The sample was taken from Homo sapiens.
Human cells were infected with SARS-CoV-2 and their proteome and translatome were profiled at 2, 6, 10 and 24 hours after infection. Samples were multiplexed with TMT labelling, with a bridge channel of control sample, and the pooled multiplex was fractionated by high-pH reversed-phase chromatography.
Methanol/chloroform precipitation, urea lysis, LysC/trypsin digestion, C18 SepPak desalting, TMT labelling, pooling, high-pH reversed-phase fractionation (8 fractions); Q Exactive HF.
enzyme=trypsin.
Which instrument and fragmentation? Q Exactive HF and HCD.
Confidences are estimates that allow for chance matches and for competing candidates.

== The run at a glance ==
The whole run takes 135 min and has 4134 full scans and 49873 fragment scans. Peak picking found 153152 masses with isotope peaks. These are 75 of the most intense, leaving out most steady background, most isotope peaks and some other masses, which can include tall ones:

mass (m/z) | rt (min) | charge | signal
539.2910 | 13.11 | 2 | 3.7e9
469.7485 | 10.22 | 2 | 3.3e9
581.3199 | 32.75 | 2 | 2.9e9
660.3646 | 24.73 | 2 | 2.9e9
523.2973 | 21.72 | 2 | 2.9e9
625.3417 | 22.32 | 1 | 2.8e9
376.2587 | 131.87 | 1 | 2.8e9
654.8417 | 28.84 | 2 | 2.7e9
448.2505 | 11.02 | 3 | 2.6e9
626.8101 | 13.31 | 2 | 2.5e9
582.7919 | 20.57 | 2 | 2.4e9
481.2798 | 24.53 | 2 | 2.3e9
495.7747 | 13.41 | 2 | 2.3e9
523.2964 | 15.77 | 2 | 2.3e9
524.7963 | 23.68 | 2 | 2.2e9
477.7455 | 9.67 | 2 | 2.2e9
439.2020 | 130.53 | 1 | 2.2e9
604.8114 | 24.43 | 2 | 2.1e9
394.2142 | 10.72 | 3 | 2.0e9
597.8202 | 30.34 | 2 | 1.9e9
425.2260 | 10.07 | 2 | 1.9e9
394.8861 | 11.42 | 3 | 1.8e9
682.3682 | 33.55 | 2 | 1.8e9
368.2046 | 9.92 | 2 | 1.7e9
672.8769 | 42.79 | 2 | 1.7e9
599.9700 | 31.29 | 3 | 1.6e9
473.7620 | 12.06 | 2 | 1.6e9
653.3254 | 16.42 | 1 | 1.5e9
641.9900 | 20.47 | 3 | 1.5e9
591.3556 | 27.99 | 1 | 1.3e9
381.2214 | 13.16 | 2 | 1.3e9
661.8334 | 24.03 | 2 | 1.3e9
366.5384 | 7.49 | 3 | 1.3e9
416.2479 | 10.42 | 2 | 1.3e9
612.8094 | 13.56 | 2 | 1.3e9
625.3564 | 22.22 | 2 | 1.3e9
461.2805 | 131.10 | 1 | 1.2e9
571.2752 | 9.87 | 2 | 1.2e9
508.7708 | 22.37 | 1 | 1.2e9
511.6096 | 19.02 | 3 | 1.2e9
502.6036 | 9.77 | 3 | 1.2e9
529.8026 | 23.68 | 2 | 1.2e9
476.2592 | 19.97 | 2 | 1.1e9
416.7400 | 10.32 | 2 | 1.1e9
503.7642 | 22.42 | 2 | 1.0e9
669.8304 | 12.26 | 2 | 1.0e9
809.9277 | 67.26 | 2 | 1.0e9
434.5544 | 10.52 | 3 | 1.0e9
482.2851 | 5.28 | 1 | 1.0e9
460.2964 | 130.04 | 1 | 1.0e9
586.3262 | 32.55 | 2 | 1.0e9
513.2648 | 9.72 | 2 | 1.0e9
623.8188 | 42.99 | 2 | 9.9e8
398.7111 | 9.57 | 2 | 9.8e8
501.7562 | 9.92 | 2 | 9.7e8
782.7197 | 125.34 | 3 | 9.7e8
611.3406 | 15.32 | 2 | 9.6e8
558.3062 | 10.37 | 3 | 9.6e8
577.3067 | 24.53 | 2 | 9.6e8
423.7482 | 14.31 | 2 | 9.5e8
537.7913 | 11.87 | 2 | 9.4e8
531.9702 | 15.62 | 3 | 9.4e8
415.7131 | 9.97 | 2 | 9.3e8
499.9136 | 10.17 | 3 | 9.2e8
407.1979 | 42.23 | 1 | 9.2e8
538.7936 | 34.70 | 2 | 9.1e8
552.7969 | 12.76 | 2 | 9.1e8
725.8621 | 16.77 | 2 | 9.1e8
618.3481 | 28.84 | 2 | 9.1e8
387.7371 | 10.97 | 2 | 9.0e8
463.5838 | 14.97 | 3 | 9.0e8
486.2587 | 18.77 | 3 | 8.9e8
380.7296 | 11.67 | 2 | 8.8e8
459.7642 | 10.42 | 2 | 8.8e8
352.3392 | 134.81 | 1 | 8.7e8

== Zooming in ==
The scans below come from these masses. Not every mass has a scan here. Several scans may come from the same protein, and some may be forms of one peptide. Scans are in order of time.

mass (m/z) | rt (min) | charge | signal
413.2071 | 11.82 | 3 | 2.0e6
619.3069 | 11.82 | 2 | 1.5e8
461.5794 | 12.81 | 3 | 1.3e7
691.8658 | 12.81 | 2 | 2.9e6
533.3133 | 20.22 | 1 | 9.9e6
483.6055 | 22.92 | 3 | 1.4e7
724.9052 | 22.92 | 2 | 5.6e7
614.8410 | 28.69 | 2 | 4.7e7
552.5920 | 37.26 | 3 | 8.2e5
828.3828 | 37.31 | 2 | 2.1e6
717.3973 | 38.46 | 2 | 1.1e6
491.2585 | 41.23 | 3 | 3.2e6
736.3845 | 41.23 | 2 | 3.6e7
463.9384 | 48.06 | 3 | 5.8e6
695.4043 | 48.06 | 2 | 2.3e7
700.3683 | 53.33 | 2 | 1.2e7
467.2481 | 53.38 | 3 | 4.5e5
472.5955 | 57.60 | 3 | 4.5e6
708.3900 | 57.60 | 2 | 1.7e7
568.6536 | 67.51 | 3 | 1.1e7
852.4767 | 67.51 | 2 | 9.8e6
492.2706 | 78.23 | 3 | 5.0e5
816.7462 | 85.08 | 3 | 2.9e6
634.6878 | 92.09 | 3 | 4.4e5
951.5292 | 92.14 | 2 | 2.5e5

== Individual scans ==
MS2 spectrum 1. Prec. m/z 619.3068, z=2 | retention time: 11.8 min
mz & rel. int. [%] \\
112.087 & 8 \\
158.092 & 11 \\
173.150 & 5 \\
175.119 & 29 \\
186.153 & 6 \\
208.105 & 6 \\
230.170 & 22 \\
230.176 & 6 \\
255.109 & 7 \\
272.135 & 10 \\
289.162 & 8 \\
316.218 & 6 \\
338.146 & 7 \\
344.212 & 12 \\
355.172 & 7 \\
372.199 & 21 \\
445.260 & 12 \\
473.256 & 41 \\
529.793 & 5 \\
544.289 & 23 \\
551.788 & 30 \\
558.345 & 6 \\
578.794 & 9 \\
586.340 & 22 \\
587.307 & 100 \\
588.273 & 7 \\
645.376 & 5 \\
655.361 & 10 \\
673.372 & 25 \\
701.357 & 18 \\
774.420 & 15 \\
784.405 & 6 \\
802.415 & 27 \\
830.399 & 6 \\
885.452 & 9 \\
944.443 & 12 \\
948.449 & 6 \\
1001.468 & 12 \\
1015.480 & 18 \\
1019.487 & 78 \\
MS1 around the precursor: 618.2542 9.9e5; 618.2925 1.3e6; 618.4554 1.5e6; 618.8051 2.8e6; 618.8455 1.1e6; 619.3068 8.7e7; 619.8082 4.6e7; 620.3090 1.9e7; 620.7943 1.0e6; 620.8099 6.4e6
Likeliest peptide: [TMT6plex]-NEISEM[Oxidation]NR (99%)
Source protein: Keratin, type II cytoskeletal 7 (KRT7, P08729) (or a close relative)
Explained peaks: 112.087 immonium R-NH3, 158.092 y(1)-NH3+, 175.119 y(1)+, 230.170 cleaved tag, 272.135 y(2)-NH3+, 289.162 y(2)+, 316.218 a(1)+, 344.212 b(1)+, 372.199 y(3)-CH4SO+, 445.260 a(2)+, 473.256 b(2)+, 558.345 a(3)+, 586.340 b(3)+, 587.307 precursor-CH4SO++, 588.273 y(5)-CH4SO+, 645.376 a(4)+, 655.361 b(4)-H2O+, 673.372 b(4)+, 701.357 y(6)-CH4SO+, 774.420 a(5)+, 784.405 b(5)-H2O+, 802.415 b(5)+, 830.399 y(7)-CH4SO+, 885.452 b(6)-CH4SO+

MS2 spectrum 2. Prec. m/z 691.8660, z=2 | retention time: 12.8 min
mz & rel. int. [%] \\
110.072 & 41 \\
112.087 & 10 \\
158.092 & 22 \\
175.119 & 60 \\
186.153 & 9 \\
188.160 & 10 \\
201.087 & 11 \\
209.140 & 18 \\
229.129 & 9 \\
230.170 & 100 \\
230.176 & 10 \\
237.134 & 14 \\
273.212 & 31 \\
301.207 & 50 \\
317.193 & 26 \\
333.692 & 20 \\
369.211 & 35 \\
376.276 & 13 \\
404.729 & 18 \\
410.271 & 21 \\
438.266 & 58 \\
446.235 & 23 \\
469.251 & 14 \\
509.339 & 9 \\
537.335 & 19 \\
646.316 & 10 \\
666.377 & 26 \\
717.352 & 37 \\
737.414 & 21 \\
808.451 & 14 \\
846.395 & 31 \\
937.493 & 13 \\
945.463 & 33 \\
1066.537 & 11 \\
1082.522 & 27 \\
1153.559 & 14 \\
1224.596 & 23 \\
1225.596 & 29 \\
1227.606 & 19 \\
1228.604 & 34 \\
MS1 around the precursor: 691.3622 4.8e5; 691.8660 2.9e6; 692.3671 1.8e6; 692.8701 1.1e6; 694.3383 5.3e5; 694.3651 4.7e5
Likeliest peptide: [TMT6plex]-AHVEAAEEAAR (99%)
Source protein: E3 ubiquitin-protein ligase TRIM56 (TRIM56, Q9BRZ2)
Explained peaks: 110.072 immonium H, 112.087 immonium R-NH3, 158.092 y(1)-NH3+, 175.119 y(1)+, 201.087 EA internal, 209.140 HV-CO internal, 229.129 y(2)-NH3+, 230.170 cleaved tag, 237.134 HV internal, 273.212 a(1)+, 301.207 b(1)+, 317.193 y(3)+, 369.211 b(5)++, 404.729 b(6)++, 410.271 a(2)+, 438.266 b(2)+, 446.235 y(4)+, 469.251 b(7)++, 509.339 a(3)+, 537.335 b(3)+, 646.316 y(6)+, 666.377 b(4)+, 717.352 y(7)+, 737.414 b(5)+, 808.451 b(6)+, 846.395 y(8)+, 937.493 b(7)+, 945.463 y(9)+, 1066.537 b(8)+, 1082.522 y(10)+

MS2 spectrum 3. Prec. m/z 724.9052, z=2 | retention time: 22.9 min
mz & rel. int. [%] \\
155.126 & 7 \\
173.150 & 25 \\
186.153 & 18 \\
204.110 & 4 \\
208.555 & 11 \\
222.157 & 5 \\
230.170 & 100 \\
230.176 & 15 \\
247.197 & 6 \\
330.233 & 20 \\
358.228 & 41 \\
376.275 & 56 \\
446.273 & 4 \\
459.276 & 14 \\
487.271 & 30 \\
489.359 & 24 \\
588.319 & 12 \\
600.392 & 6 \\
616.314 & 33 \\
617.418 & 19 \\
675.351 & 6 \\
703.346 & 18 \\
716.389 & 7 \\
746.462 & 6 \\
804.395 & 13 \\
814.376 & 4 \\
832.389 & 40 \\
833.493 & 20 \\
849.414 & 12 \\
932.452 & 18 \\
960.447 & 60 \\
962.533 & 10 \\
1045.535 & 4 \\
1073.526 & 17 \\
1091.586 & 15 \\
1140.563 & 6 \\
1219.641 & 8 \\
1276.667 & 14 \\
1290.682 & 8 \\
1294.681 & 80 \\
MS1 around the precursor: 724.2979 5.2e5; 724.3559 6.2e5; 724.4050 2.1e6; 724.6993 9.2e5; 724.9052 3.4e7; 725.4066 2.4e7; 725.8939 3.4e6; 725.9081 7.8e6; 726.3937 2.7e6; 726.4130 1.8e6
Likeliest peptide: [TMT6plex]-QEESEQIK[TMT6plex] (99%)
Source protein: Keratin, type II cytoskeletal 7 (KRT7, P08729) (or a close relative)
Explained peaks: 230.170 cleaved tag, 330.233 a(1)+, 358.228 b(1)+, 376.275 y(1)+, 459.276 a(2)+, 487.271 b(2)+, 489.359 y(2)+, 588.319 a(3)+, 600.392 y(3)-NH3+, 616.314 b(3)+, 617.418 y(3)+, 675.351 a(4)+, 703.346 b(4)+, 716.389 precursor-NH3++, 746.462 y(4)+, 804.395 a(5)+, 814.376 b(5)-H2O+, 832.389 b(5)+, 833.493 y(5)+, 932.452 a(6)+, 960.447 b(6)+, 962.533 y(6)+, 1045.535 a(7)+, 1073.526 b(7)+, 1091.586 y(7)+

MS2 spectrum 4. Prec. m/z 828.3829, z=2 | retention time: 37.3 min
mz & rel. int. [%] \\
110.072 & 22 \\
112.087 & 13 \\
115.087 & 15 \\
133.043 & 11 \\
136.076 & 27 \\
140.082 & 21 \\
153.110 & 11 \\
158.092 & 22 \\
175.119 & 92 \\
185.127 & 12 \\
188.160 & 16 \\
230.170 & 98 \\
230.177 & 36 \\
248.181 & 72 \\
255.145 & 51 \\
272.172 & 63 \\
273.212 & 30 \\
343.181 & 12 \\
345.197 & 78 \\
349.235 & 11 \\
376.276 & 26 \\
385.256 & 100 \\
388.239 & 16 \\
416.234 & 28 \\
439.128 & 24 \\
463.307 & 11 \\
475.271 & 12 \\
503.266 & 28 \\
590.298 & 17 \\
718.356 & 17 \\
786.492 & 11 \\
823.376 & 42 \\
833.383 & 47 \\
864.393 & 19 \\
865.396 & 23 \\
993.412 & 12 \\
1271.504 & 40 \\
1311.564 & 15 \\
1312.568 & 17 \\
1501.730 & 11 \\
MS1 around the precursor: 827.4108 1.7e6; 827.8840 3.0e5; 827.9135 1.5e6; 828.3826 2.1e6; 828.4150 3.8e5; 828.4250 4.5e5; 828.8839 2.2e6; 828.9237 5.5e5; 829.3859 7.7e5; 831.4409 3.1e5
Likeliest peptide: [TMT6plex]-DASSQDC[Carbamidomethyl]YDIPR (99%)
Source protein: GRB2-associated-binding protein 1 (GAB1, Q13480)
Explained peaks: 112.087 immonium R-NH3, 133.043 immonium C(cam), 136.076 immonium Y, 158.092 y(1)-NH3+, 175.119 y(1)+, 230.170 cleaved tag, 255.145 y(2)-NH3+, 272.172 y(2)+, 345.197 b(1)+, 385.256 y(3)+, 388.239 a(2)+, 416.234 b(2)+, 439.128 DC[Carbamidomethyl]Y internal, 475.271 a(3)+, 503.266 b(3)+, 590.298 b(4)+, 718.356 b(5)+, 823.376 y(6)+, 833.383 b(6)+, 993.412 b(7)+, 1271.504 b(9)+, 1311.564 y(11)+, 1312.568 y(11)+ iso1

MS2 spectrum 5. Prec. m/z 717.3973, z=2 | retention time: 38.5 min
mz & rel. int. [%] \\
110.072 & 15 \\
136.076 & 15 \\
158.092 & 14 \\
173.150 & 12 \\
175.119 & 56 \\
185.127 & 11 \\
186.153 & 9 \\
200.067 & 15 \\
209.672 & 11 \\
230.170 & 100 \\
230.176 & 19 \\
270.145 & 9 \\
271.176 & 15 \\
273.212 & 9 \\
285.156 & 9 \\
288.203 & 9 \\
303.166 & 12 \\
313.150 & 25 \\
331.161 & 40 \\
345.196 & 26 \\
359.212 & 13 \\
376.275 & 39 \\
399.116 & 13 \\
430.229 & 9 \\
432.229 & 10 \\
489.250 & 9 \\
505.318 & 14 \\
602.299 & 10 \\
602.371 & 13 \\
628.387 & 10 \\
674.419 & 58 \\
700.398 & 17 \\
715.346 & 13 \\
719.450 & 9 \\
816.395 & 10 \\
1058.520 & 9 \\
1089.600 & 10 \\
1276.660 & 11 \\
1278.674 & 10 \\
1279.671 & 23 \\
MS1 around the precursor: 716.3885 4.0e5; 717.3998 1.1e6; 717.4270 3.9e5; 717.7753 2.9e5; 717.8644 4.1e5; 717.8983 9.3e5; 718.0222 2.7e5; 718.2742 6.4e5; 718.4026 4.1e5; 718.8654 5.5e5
Likeliest peptide: [TMT6plex]-DSGPETLEK[TMT6plex] (99%)
Source protein: Junction-mediating and -regulatory protein (JMY, Q8N9B5)
Explained peaks: 230.170 cleaved tag, 345.196 b(1)+, 376.275 y(1)+, 432.229 b(2)+, 489.250 b(3)+, 505.318 y(2)+, 715.346 b(5)+, 719.450 y(4)+, 816.395 b(6)+, 1058.520 b(8)+, 1089.600 y(8)+

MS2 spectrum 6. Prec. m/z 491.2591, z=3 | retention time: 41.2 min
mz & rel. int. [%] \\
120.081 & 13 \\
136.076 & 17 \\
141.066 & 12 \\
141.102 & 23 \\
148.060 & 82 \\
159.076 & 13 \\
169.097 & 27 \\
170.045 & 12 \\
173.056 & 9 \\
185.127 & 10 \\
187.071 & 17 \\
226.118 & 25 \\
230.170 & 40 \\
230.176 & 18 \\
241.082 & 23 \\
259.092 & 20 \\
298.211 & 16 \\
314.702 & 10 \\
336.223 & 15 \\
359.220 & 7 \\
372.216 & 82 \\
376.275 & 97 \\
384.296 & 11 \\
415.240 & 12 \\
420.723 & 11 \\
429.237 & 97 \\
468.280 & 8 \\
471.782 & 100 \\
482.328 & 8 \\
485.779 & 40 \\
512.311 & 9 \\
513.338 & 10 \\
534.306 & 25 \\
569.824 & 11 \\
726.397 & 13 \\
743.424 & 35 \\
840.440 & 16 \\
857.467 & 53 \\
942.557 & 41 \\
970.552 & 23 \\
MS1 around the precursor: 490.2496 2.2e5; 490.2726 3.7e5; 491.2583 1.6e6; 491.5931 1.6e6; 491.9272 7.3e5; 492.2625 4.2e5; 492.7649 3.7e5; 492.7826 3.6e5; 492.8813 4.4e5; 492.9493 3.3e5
Likeliest peptide: [TMT6plex]-RIEDNLPAGEE (99%)
Source protein: Trafficking protein particle complex subunit 3 (TRAPPC3, O43617)
Explained peaks: 141.102 PA-CO internal, 148.060 y(1)+, 159.076 GE-CO internal, 169.097 PA internal, 187.071 GE internal, 226.118 PAG internal, 230.170 cleaved tag, 259.092 y(2)-H2O+, 314.702 b(3)++, 372.216 b(4)++, 420.723 b(5)-NH3++, 429.237 b(5)++, 482.328 b(2)-NH3+, 485.779 b(6)++, 534.306 b(7)++, 569.824 b(8)++, 726.397 b(4)-NH3+, 743.424 b(4)+, 840.440 b(5)-NH3+, 857.467 b(5)+, 942.557 a(6)+, 970.552 b(6)+

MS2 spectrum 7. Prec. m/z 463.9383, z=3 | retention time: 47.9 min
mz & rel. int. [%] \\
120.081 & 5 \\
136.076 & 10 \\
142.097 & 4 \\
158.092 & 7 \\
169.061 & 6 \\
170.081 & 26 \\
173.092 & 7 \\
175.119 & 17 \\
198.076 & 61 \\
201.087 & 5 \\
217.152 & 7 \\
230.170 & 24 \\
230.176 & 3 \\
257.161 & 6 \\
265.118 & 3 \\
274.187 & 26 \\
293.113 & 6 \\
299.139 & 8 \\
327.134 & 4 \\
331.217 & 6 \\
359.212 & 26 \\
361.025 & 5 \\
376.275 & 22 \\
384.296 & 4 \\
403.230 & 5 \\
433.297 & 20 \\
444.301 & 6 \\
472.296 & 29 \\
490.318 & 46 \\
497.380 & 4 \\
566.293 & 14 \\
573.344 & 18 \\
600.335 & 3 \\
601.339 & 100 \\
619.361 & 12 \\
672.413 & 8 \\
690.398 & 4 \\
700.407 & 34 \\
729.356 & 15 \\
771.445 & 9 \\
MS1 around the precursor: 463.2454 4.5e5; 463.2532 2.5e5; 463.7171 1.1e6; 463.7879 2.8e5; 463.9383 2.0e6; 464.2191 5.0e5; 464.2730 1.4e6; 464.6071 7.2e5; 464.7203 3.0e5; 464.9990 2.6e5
Likeliest peptide: [TMT6plex]-ELEVAEGGK[TMT6plex] (99%)
Source protein: Hsp90 co-chaperone Cdc37 (CDC37, Q16543)
Explained peaks: 173.092 AE-CO internal, 201.087 AE internal, 217.152 y(2)++, 230.170 cleaved tag, 331.217 a(1)+, 359.212 b(1)+, 376.275 y(1)+, 433.297 y(2)+, 444.301 a(2)+, 472.296 b(2)+, 490.318 y(3)+, 573.344 a(3)+, 601.339 b(3)+, 619.361 y(4)+, 672.413 a(4)+, 690.398 y(5)+, 700.407 b(4)+, 771.445 b(5)+

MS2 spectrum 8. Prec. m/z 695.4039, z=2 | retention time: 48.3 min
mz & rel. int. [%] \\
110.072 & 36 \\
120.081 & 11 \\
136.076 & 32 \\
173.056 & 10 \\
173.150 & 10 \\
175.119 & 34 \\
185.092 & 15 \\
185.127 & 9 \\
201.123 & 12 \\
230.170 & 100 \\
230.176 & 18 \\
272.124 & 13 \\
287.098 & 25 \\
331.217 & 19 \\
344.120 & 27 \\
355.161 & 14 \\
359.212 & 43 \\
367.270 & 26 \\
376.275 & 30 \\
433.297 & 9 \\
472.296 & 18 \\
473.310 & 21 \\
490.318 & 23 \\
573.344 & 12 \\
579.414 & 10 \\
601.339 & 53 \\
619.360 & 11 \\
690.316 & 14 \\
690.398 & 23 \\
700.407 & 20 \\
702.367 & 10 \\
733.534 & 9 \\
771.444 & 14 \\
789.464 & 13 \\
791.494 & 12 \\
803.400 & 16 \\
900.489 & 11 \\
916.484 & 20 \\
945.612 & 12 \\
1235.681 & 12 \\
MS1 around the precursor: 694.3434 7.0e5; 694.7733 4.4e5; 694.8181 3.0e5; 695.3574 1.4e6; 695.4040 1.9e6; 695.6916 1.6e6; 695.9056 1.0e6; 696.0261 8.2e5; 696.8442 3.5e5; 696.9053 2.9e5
The same neutral mass as scan 7, at another charge and at about the same time. Shared peaks include scan 7's b(3)+, b(4)+, b(5)+, y(1)+, y(2)+, y(3)+, y(4)+ and y(5)+.
Likeliest peptide: [TMT6plex]-ELEVAEGGK[TMT6plex] (99%)
Source protein: Hsp90 co-chaperone Cdc37 (CDC37, Q16543)
Explained peaks: 230.170 cleaved tag, 331.217 a(1)+, 359.212 b(1)+, 376.275 y(1)+, 433.297 y(2)+, 472.296 b(2)+, 490.318 y(3)+, 573.344 a(3)+, 601.339 b(3)+, 619.360 y(4)+, 690.398 y(5)+, 700.407 b(4)+, 771.444 b(5)+, 789.464 y(6)+, 900.489 b(6)+

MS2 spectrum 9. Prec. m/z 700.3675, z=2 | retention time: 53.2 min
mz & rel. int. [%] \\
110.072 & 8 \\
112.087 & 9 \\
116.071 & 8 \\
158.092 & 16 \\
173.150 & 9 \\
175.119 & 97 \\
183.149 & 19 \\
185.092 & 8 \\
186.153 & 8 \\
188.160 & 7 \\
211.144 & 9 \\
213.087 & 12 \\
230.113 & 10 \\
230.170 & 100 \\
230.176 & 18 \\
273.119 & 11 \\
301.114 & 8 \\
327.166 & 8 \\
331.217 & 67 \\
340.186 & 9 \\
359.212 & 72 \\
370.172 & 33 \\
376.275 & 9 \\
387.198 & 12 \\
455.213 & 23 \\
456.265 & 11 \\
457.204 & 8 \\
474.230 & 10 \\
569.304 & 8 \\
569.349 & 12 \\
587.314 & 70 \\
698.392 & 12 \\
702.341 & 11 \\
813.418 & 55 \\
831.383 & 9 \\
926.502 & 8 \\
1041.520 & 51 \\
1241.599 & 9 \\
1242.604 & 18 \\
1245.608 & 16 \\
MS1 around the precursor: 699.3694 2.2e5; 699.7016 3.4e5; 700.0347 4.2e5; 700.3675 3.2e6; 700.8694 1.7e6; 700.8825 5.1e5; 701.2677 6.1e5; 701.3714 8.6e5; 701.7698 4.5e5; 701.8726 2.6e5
Likeliest peptide: [TMT6plex]-EPIEDLSPDR (99%)
Source protein: Endoplasmic reticulum transmembrane helix translocase (ATP13A1, Q9HD20)
Explained peaks: 112.087 immonium R-NH3, 158.092 y(1)-NH3+, 175.119 y(1)+, 183.149 PI-CO internal, 185.092 SP internal, 211.144 PI internal, 213.087 PD internal, 230.170 cleaved tag, 273.119 y(2)-NH3+, 331.217 a(1)+, 340.186 PIE internal, 359.212 b(1)+, 370.172 y(3)-NH3+, 387.198 y(3)+, 455.213 PIED internal, 456.265 b(2)+, 457.204 y(4)-NH3+, 474.230 y(4)+, 569.304 y(5)-H2O+, 569.349 b(3)+, 587.314 y(5)+, 698.392 b(4)+, 702.341 y(6)+, 813.418 b(5)+, 831.383 y(7)+, 926.502 b(6)+, 1041.520 y(9)+

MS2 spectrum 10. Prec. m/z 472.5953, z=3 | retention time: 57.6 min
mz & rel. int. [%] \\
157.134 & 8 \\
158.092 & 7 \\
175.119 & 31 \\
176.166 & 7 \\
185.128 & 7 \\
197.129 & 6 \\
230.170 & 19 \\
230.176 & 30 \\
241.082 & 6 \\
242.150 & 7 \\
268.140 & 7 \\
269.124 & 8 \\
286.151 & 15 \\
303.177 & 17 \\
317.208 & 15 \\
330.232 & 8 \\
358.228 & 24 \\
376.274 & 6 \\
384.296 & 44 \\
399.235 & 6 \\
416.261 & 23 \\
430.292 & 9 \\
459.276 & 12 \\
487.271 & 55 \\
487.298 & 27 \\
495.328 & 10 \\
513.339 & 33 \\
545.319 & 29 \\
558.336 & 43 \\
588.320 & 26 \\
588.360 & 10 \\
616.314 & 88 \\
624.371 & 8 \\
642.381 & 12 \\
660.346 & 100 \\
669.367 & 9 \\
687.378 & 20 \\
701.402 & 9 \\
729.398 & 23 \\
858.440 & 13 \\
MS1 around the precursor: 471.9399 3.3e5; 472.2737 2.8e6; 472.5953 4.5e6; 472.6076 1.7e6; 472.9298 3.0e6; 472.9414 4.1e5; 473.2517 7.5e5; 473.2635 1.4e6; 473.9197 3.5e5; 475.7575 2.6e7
Likeliest peptide: [TMT6plex]-QEELEAALQR (99%)
Source protein: Keratin, type II cytoskeletal 7 (KRT7, P08729) (or a close relative)
Explained peaks: 157.134 AL-CO internal, 158.092 y(1)-NH3+, 175.119 y(1)+, 185.128 AL internal, 230.170 cleaved tag, 242.150 LQ internal, 286.151 y(2)-NH3+, 303.177 y(2)+, 330.232 a(1)+, 358.228 b(1)+, 399.235 y(3)-NH3+, 416.261 y(3)+, 459.276 a(2)+, 487.271 b(2)+, 487.298 y(4)+, 558.336 y(5)+, 588.320 a(3)+, 616.314 b(3)+, 669.367 y(6)-H2O+, 687.378 y(6)+, 701.402 a(4)+, 729.398 b(4)+, 858.440 b(5)+

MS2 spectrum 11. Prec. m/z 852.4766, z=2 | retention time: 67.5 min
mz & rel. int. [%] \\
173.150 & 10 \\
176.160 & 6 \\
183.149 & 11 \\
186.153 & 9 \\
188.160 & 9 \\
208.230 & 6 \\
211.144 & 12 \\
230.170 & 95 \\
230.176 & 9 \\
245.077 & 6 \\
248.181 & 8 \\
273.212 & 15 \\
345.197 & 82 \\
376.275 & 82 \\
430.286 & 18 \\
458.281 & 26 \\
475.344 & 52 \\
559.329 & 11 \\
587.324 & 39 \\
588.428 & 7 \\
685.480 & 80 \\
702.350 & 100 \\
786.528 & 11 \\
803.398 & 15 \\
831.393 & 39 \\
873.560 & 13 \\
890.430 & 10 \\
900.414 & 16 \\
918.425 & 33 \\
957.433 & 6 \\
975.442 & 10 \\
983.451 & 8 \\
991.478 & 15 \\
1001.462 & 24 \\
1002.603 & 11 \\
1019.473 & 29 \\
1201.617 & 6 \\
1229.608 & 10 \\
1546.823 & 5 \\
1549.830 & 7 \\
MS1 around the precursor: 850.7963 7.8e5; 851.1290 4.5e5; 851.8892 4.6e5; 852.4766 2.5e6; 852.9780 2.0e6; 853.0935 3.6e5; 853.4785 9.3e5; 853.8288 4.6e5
Likeliest peptide: [TMT6plex]-DLEDESTPIVK[TMT6plex] (99%)
Source protein: Endoplasmic reticulum transmembrane helix translocase (ATP13A1, Q9HD20)
Explained peaks: 183.149 PI-CO internal, 211.144 PI internal, 230.170 cleaved tag, 245.077 ED internal, 345.197 b(1)+, 376.275 y(1)+, 430.286 a(2)+, 458.281 b(2)+, 475.344 y(2)+, 587.324 b(3)+, 588.428 y(3)+, 685.480 y(4)+, 702.350 b(4)+, 786.528 y(5)+, 803.398 a(5)+, 831.393 b(5)+, 873.560 y(6)+, 890.430 a(6)+, 900.414 b(6)-H2O+, 918.425 b(6)+, 991.478 a(7)+, 1001.462 b(7)-H2O+, 1002.603 y(7)+, 1019.473 b(7)+, 1201.617 a(9)+, 1229.608 b(9)+

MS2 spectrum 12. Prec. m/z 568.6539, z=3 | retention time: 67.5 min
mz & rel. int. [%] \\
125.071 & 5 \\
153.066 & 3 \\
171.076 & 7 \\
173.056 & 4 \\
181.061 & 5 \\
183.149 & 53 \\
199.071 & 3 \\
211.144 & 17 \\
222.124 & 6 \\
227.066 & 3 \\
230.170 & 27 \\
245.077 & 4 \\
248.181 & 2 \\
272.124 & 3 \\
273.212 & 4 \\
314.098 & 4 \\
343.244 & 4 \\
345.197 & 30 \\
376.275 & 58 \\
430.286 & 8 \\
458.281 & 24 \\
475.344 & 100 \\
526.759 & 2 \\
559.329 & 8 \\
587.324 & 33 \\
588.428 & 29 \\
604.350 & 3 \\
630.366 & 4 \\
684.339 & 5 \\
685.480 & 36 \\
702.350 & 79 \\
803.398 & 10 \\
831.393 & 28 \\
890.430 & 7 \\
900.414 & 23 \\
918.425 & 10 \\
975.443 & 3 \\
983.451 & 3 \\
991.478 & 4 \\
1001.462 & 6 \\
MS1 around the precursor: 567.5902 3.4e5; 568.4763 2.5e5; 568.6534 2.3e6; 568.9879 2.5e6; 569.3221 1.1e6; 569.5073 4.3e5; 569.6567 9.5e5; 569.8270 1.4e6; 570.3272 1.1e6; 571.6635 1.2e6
The same neutral mass as scan 11, at another charge and at about the same time. The peaks in common include scan 11's b(3)+, b(4)+, b(5)+, b(6)+, y(1)+, y(2)+, y(3)+ and y(4)+.
Likeliest peptide: [TMT6plex]-DLEDESTPIVK[TMT6plex] (99%)
Source protein: Endoplasmic reticulum transmembrane helix translocase (ATP13A1, Q9HD20)
Explained peaks: 183.149 PI-CO internal, 211.144 PI internal, 227.066 ED-H2O internal, 230.170 cleaved tag, 245.077 ED internal, 343.244 y(4)++, 345.197 b(1)+, 376.275 y(1)+, 430.286 a(2)+, 458.281 b(2)+, 475.344 y(2)+, 587.324 b(3)+, 588.428 y(3)+, 684.339 b(4)-H2O+, 685.480 y(4)+, 702.350 b(4)+, 803.398 a(5)+, 831.393 b(5)+, 890.430 a(6)+, 900.414 b(6)-H2O+, 918.425 b(6)+, 1001.462 b(7)-H2O+

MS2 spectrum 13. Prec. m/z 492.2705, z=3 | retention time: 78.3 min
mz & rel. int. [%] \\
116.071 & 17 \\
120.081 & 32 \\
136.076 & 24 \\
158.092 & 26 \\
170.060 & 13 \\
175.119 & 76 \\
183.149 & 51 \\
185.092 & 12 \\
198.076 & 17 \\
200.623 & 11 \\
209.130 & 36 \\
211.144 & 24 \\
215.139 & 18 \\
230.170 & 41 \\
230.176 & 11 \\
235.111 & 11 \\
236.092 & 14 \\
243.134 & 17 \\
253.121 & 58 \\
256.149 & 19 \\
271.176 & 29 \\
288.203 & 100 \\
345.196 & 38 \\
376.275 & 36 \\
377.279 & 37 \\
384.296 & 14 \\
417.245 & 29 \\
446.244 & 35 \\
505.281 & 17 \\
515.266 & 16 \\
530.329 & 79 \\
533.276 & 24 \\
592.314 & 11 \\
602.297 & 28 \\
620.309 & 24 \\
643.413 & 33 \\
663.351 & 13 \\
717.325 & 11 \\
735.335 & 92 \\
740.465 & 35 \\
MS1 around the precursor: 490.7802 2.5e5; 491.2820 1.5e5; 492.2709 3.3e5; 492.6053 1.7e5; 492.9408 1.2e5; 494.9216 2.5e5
Likeliest peptide: [TMT6plex]-DTSSDPLLELR (99%)
Source protein: WD repeat-containing protein 74 (WDR74, Q6RFH5)
Explained peaks: 158.092 y(1)-NH3+, 175.119 y(1)+, 183.149 PL-CO internal, 211.144 PL internal, 215.139 LE-CO internal, 230.170 cleaved tag, 243.134 LE internal, 271.176 y(2)-NH3+, 288.203 y(2)+, 345.196 b(1)+, 417.245 y(3)+, 446.244 b(2)+, 505.281 a(3)+, 515.266 b(3)-H2O+, 530.329 y(4)+, 533.276 b(3)+, 592.314 a(4)+, 602.297 b(4)-H2O+, 620.309 b(4)+, 643.413 y(5)+, 717.325 b(5)-H2O+, 735.335 b(5)+, 740.465 y(6)+

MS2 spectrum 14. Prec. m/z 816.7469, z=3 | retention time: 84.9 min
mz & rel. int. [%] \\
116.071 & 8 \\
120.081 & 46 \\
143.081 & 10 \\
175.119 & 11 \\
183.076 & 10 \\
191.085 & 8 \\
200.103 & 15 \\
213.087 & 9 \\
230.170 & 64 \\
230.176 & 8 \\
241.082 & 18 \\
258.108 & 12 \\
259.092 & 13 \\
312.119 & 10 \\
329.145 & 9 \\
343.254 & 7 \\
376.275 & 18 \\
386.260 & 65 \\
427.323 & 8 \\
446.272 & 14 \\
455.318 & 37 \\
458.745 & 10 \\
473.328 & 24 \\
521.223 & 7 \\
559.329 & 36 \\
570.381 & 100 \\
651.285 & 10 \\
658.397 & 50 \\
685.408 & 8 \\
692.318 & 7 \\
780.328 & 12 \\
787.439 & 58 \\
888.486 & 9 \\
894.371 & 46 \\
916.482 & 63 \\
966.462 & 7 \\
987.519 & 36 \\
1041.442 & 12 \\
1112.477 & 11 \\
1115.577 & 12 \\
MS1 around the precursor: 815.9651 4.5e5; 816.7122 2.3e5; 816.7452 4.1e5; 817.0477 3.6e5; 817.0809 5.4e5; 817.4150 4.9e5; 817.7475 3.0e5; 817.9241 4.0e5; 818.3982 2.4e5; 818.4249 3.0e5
Likeliest peptide: [TMT6plex]-LSEVEEAQEASMETDPK[TMT6plex]P (99%)
Source protein: THO complex subunit 7 (THOC7, Q6I9Y2)
Explained peaks: 116.071 y(1)+, 200.103 AQ internal, 213.087 DP internal, 230.170 cleaved tag, 241.082 EE-H2O internal, 258.108 QE internal, 259.092 EE internal, 329.145 EAQ internal, 343.254 b(1)+, 455.318 y(2)-H2O+, 473.328 y(2)+, 559.329 b(3)+, 570.381 y(3)+, 658.397 b(4)+, 685.408 y(4)+, 787.439 b(5)+, 888.486 a(6)+, 916.482 b(6)+, 987.519 b(7)+, 1115.577 b(8)+

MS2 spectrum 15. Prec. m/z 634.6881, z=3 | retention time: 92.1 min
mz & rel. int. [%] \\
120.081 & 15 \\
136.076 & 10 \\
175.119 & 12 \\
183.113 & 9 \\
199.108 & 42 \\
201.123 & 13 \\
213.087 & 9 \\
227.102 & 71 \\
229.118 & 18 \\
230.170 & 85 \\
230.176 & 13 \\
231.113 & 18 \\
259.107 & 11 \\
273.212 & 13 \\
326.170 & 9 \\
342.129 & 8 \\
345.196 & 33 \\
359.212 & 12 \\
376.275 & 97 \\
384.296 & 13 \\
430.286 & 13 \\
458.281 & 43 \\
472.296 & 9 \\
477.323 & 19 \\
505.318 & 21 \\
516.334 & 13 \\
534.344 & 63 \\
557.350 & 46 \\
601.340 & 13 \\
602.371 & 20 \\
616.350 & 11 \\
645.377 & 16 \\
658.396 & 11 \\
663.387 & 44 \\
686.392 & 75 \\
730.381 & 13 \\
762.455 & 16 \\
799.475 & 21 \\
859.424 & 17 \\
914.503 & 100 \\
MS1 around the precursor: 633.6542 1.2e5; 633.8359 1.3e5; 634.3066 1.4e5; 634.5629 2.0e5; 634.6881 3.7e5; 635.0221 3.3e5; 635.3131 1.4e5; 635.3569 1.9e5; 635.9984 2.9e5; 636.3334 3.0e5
Likeliest peptide: [TMT6plex]-DLVELDPEVEGTK[TMT6plex] (99%)
Source protein: Golgi phosphoprotein 3-like (GOLPH3L, Q9H4A5)
Explained peaks: 199.108 PE-CO internal, 201.123 VE-CO internal, 213.087 DP internal, 227.102 PE internal, 229.118 VE internal, 230.170 cleaved tag, 326.170 LDP internal, 342.129 DPE internal, 345.196 b(1)+, 376.275 y(1)+, 430.286 a(2)+, 458.281 b(2)+, 477.323 y(2)+, 516.334 y(3)-H2O+, 534.344 y(3)+, 557.350 b(3)+, 645.377 y(4)-H2O+, 658.396 a(4)+, 663.387 y(4)+, 686.392 b(4)+, 762.455 y(5)+, 799.475 b(5)+, 914.503 b(6)+

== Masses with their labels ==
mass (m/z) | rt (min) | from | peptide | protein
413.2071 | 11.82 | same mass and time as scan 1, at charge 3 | [TMT6plex]-NEISEM[Oxidation]NR | KRT7 (or a close relative)
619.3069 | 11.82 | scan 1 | [TMT6plex]-NEISEM[Oxidation]NR | KRT7 (or a close relative)
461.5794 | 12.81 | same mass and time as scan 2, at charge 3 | [TMT6plex]-AHVEAAEEAAR | TRIM56
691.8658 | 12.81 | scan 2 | [TMT6plex]-AHVEAAEEAAR | TRIM56
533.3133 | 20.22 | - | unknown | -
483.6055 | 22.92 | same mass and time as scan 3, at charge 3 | [TMT6plex]-QEESEQIK[TMT6plex] | KRT7 (or a close relative)
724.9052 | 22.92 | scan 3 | [TMT6plex]-QEESEQIK[TMT6plex] | KRT7 (or a close relative)
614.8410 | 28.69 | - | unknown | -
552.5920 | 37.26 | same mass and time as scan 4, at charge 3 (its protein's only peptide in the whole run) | [TMT6plex]-DASSQDC[Carbamidomethyl]YDIPR | GAB1 (rests on one peptide)
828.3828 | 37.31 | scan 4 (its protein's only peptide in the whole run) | [TMT6plex]-DASSQDC[Carbamidomethyl]YDIPR | GAB1 (rests on one peptide)
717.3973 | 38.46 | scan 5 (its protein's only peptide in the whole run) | [TMT6plex]-DSGPETLEK[TMT6plex] | JMY (rests on one peptide)
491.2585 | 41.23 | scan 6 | [TMT6plex]-RIEDNLPAGEE | TRAPPC3
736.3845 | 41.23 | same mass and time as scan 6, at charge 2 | [TMT6plex]-RIEDNLPAGEE | TRAPPC3
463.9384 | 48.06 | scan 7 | [TMT6plex]-ELEVAEGGK[TMT6plex] | CDC37
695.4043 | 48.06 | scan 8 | [TMT6plex]-ELEVAEGGK[TMT6plex] | CDC37
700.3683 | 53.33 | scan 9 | [TMT6plex]-EPIEDLSPDR | ATP13A1
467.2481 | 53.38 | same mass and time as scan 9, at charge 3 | [TMT6plex]-EPIEDLSPDR | ATP13A1
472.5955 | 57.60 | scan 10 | [TMT6plex]-QEELEAALQR | KRT7 (or a close relative)
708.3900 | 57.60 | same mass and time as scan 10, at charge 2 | [TMT6plex]-QEELEAALQR | KRT7 (or a close relative)
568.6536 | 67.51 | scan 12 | [TMT6plex]-DLEDESTPIVK[TMT6plex] | ATP13A1
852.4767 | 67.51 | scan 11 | [TMT6plex]-DLEDESTPIVK[TMT6plex] | ATP13A1
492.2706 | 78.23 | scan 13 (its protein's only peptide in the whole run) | [TMT6plex]-DTSSDPLLELR | WDR74 (rests on one peptide)
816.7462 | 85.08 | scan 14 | [TMT6plex]-LSEVEEAQEASMETDPK[TMT6plex]P | THOC7
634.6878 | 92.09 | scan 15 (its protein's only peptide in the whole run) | [TMT6plex]-DLVELDPEVEGTK[TMT6plex] | GOLPH3L (rests on one peptide)
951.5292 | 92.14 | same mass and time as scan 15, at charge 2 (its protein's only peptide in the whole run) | [TMT6plex]-DLVELDPEVEGTK[TMT6plex] | GOLPH3L (rests on one peptide)

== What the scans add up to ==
- Scans 1, 3 and 10: 3 peptides of Keratin, type II cytoskeletal 7 (KRT7, P08729). These scans cover residues 89-96, 306-313 and 354-363 of its 469 residues.
- Scans 9, 11 and 12: 2 peptides of Endoplasmic reticulum transmembrane helix translocase (ATP13A1, Q9HD20). These scans cover residues 362-371 and 940-950 of its 1204 residues.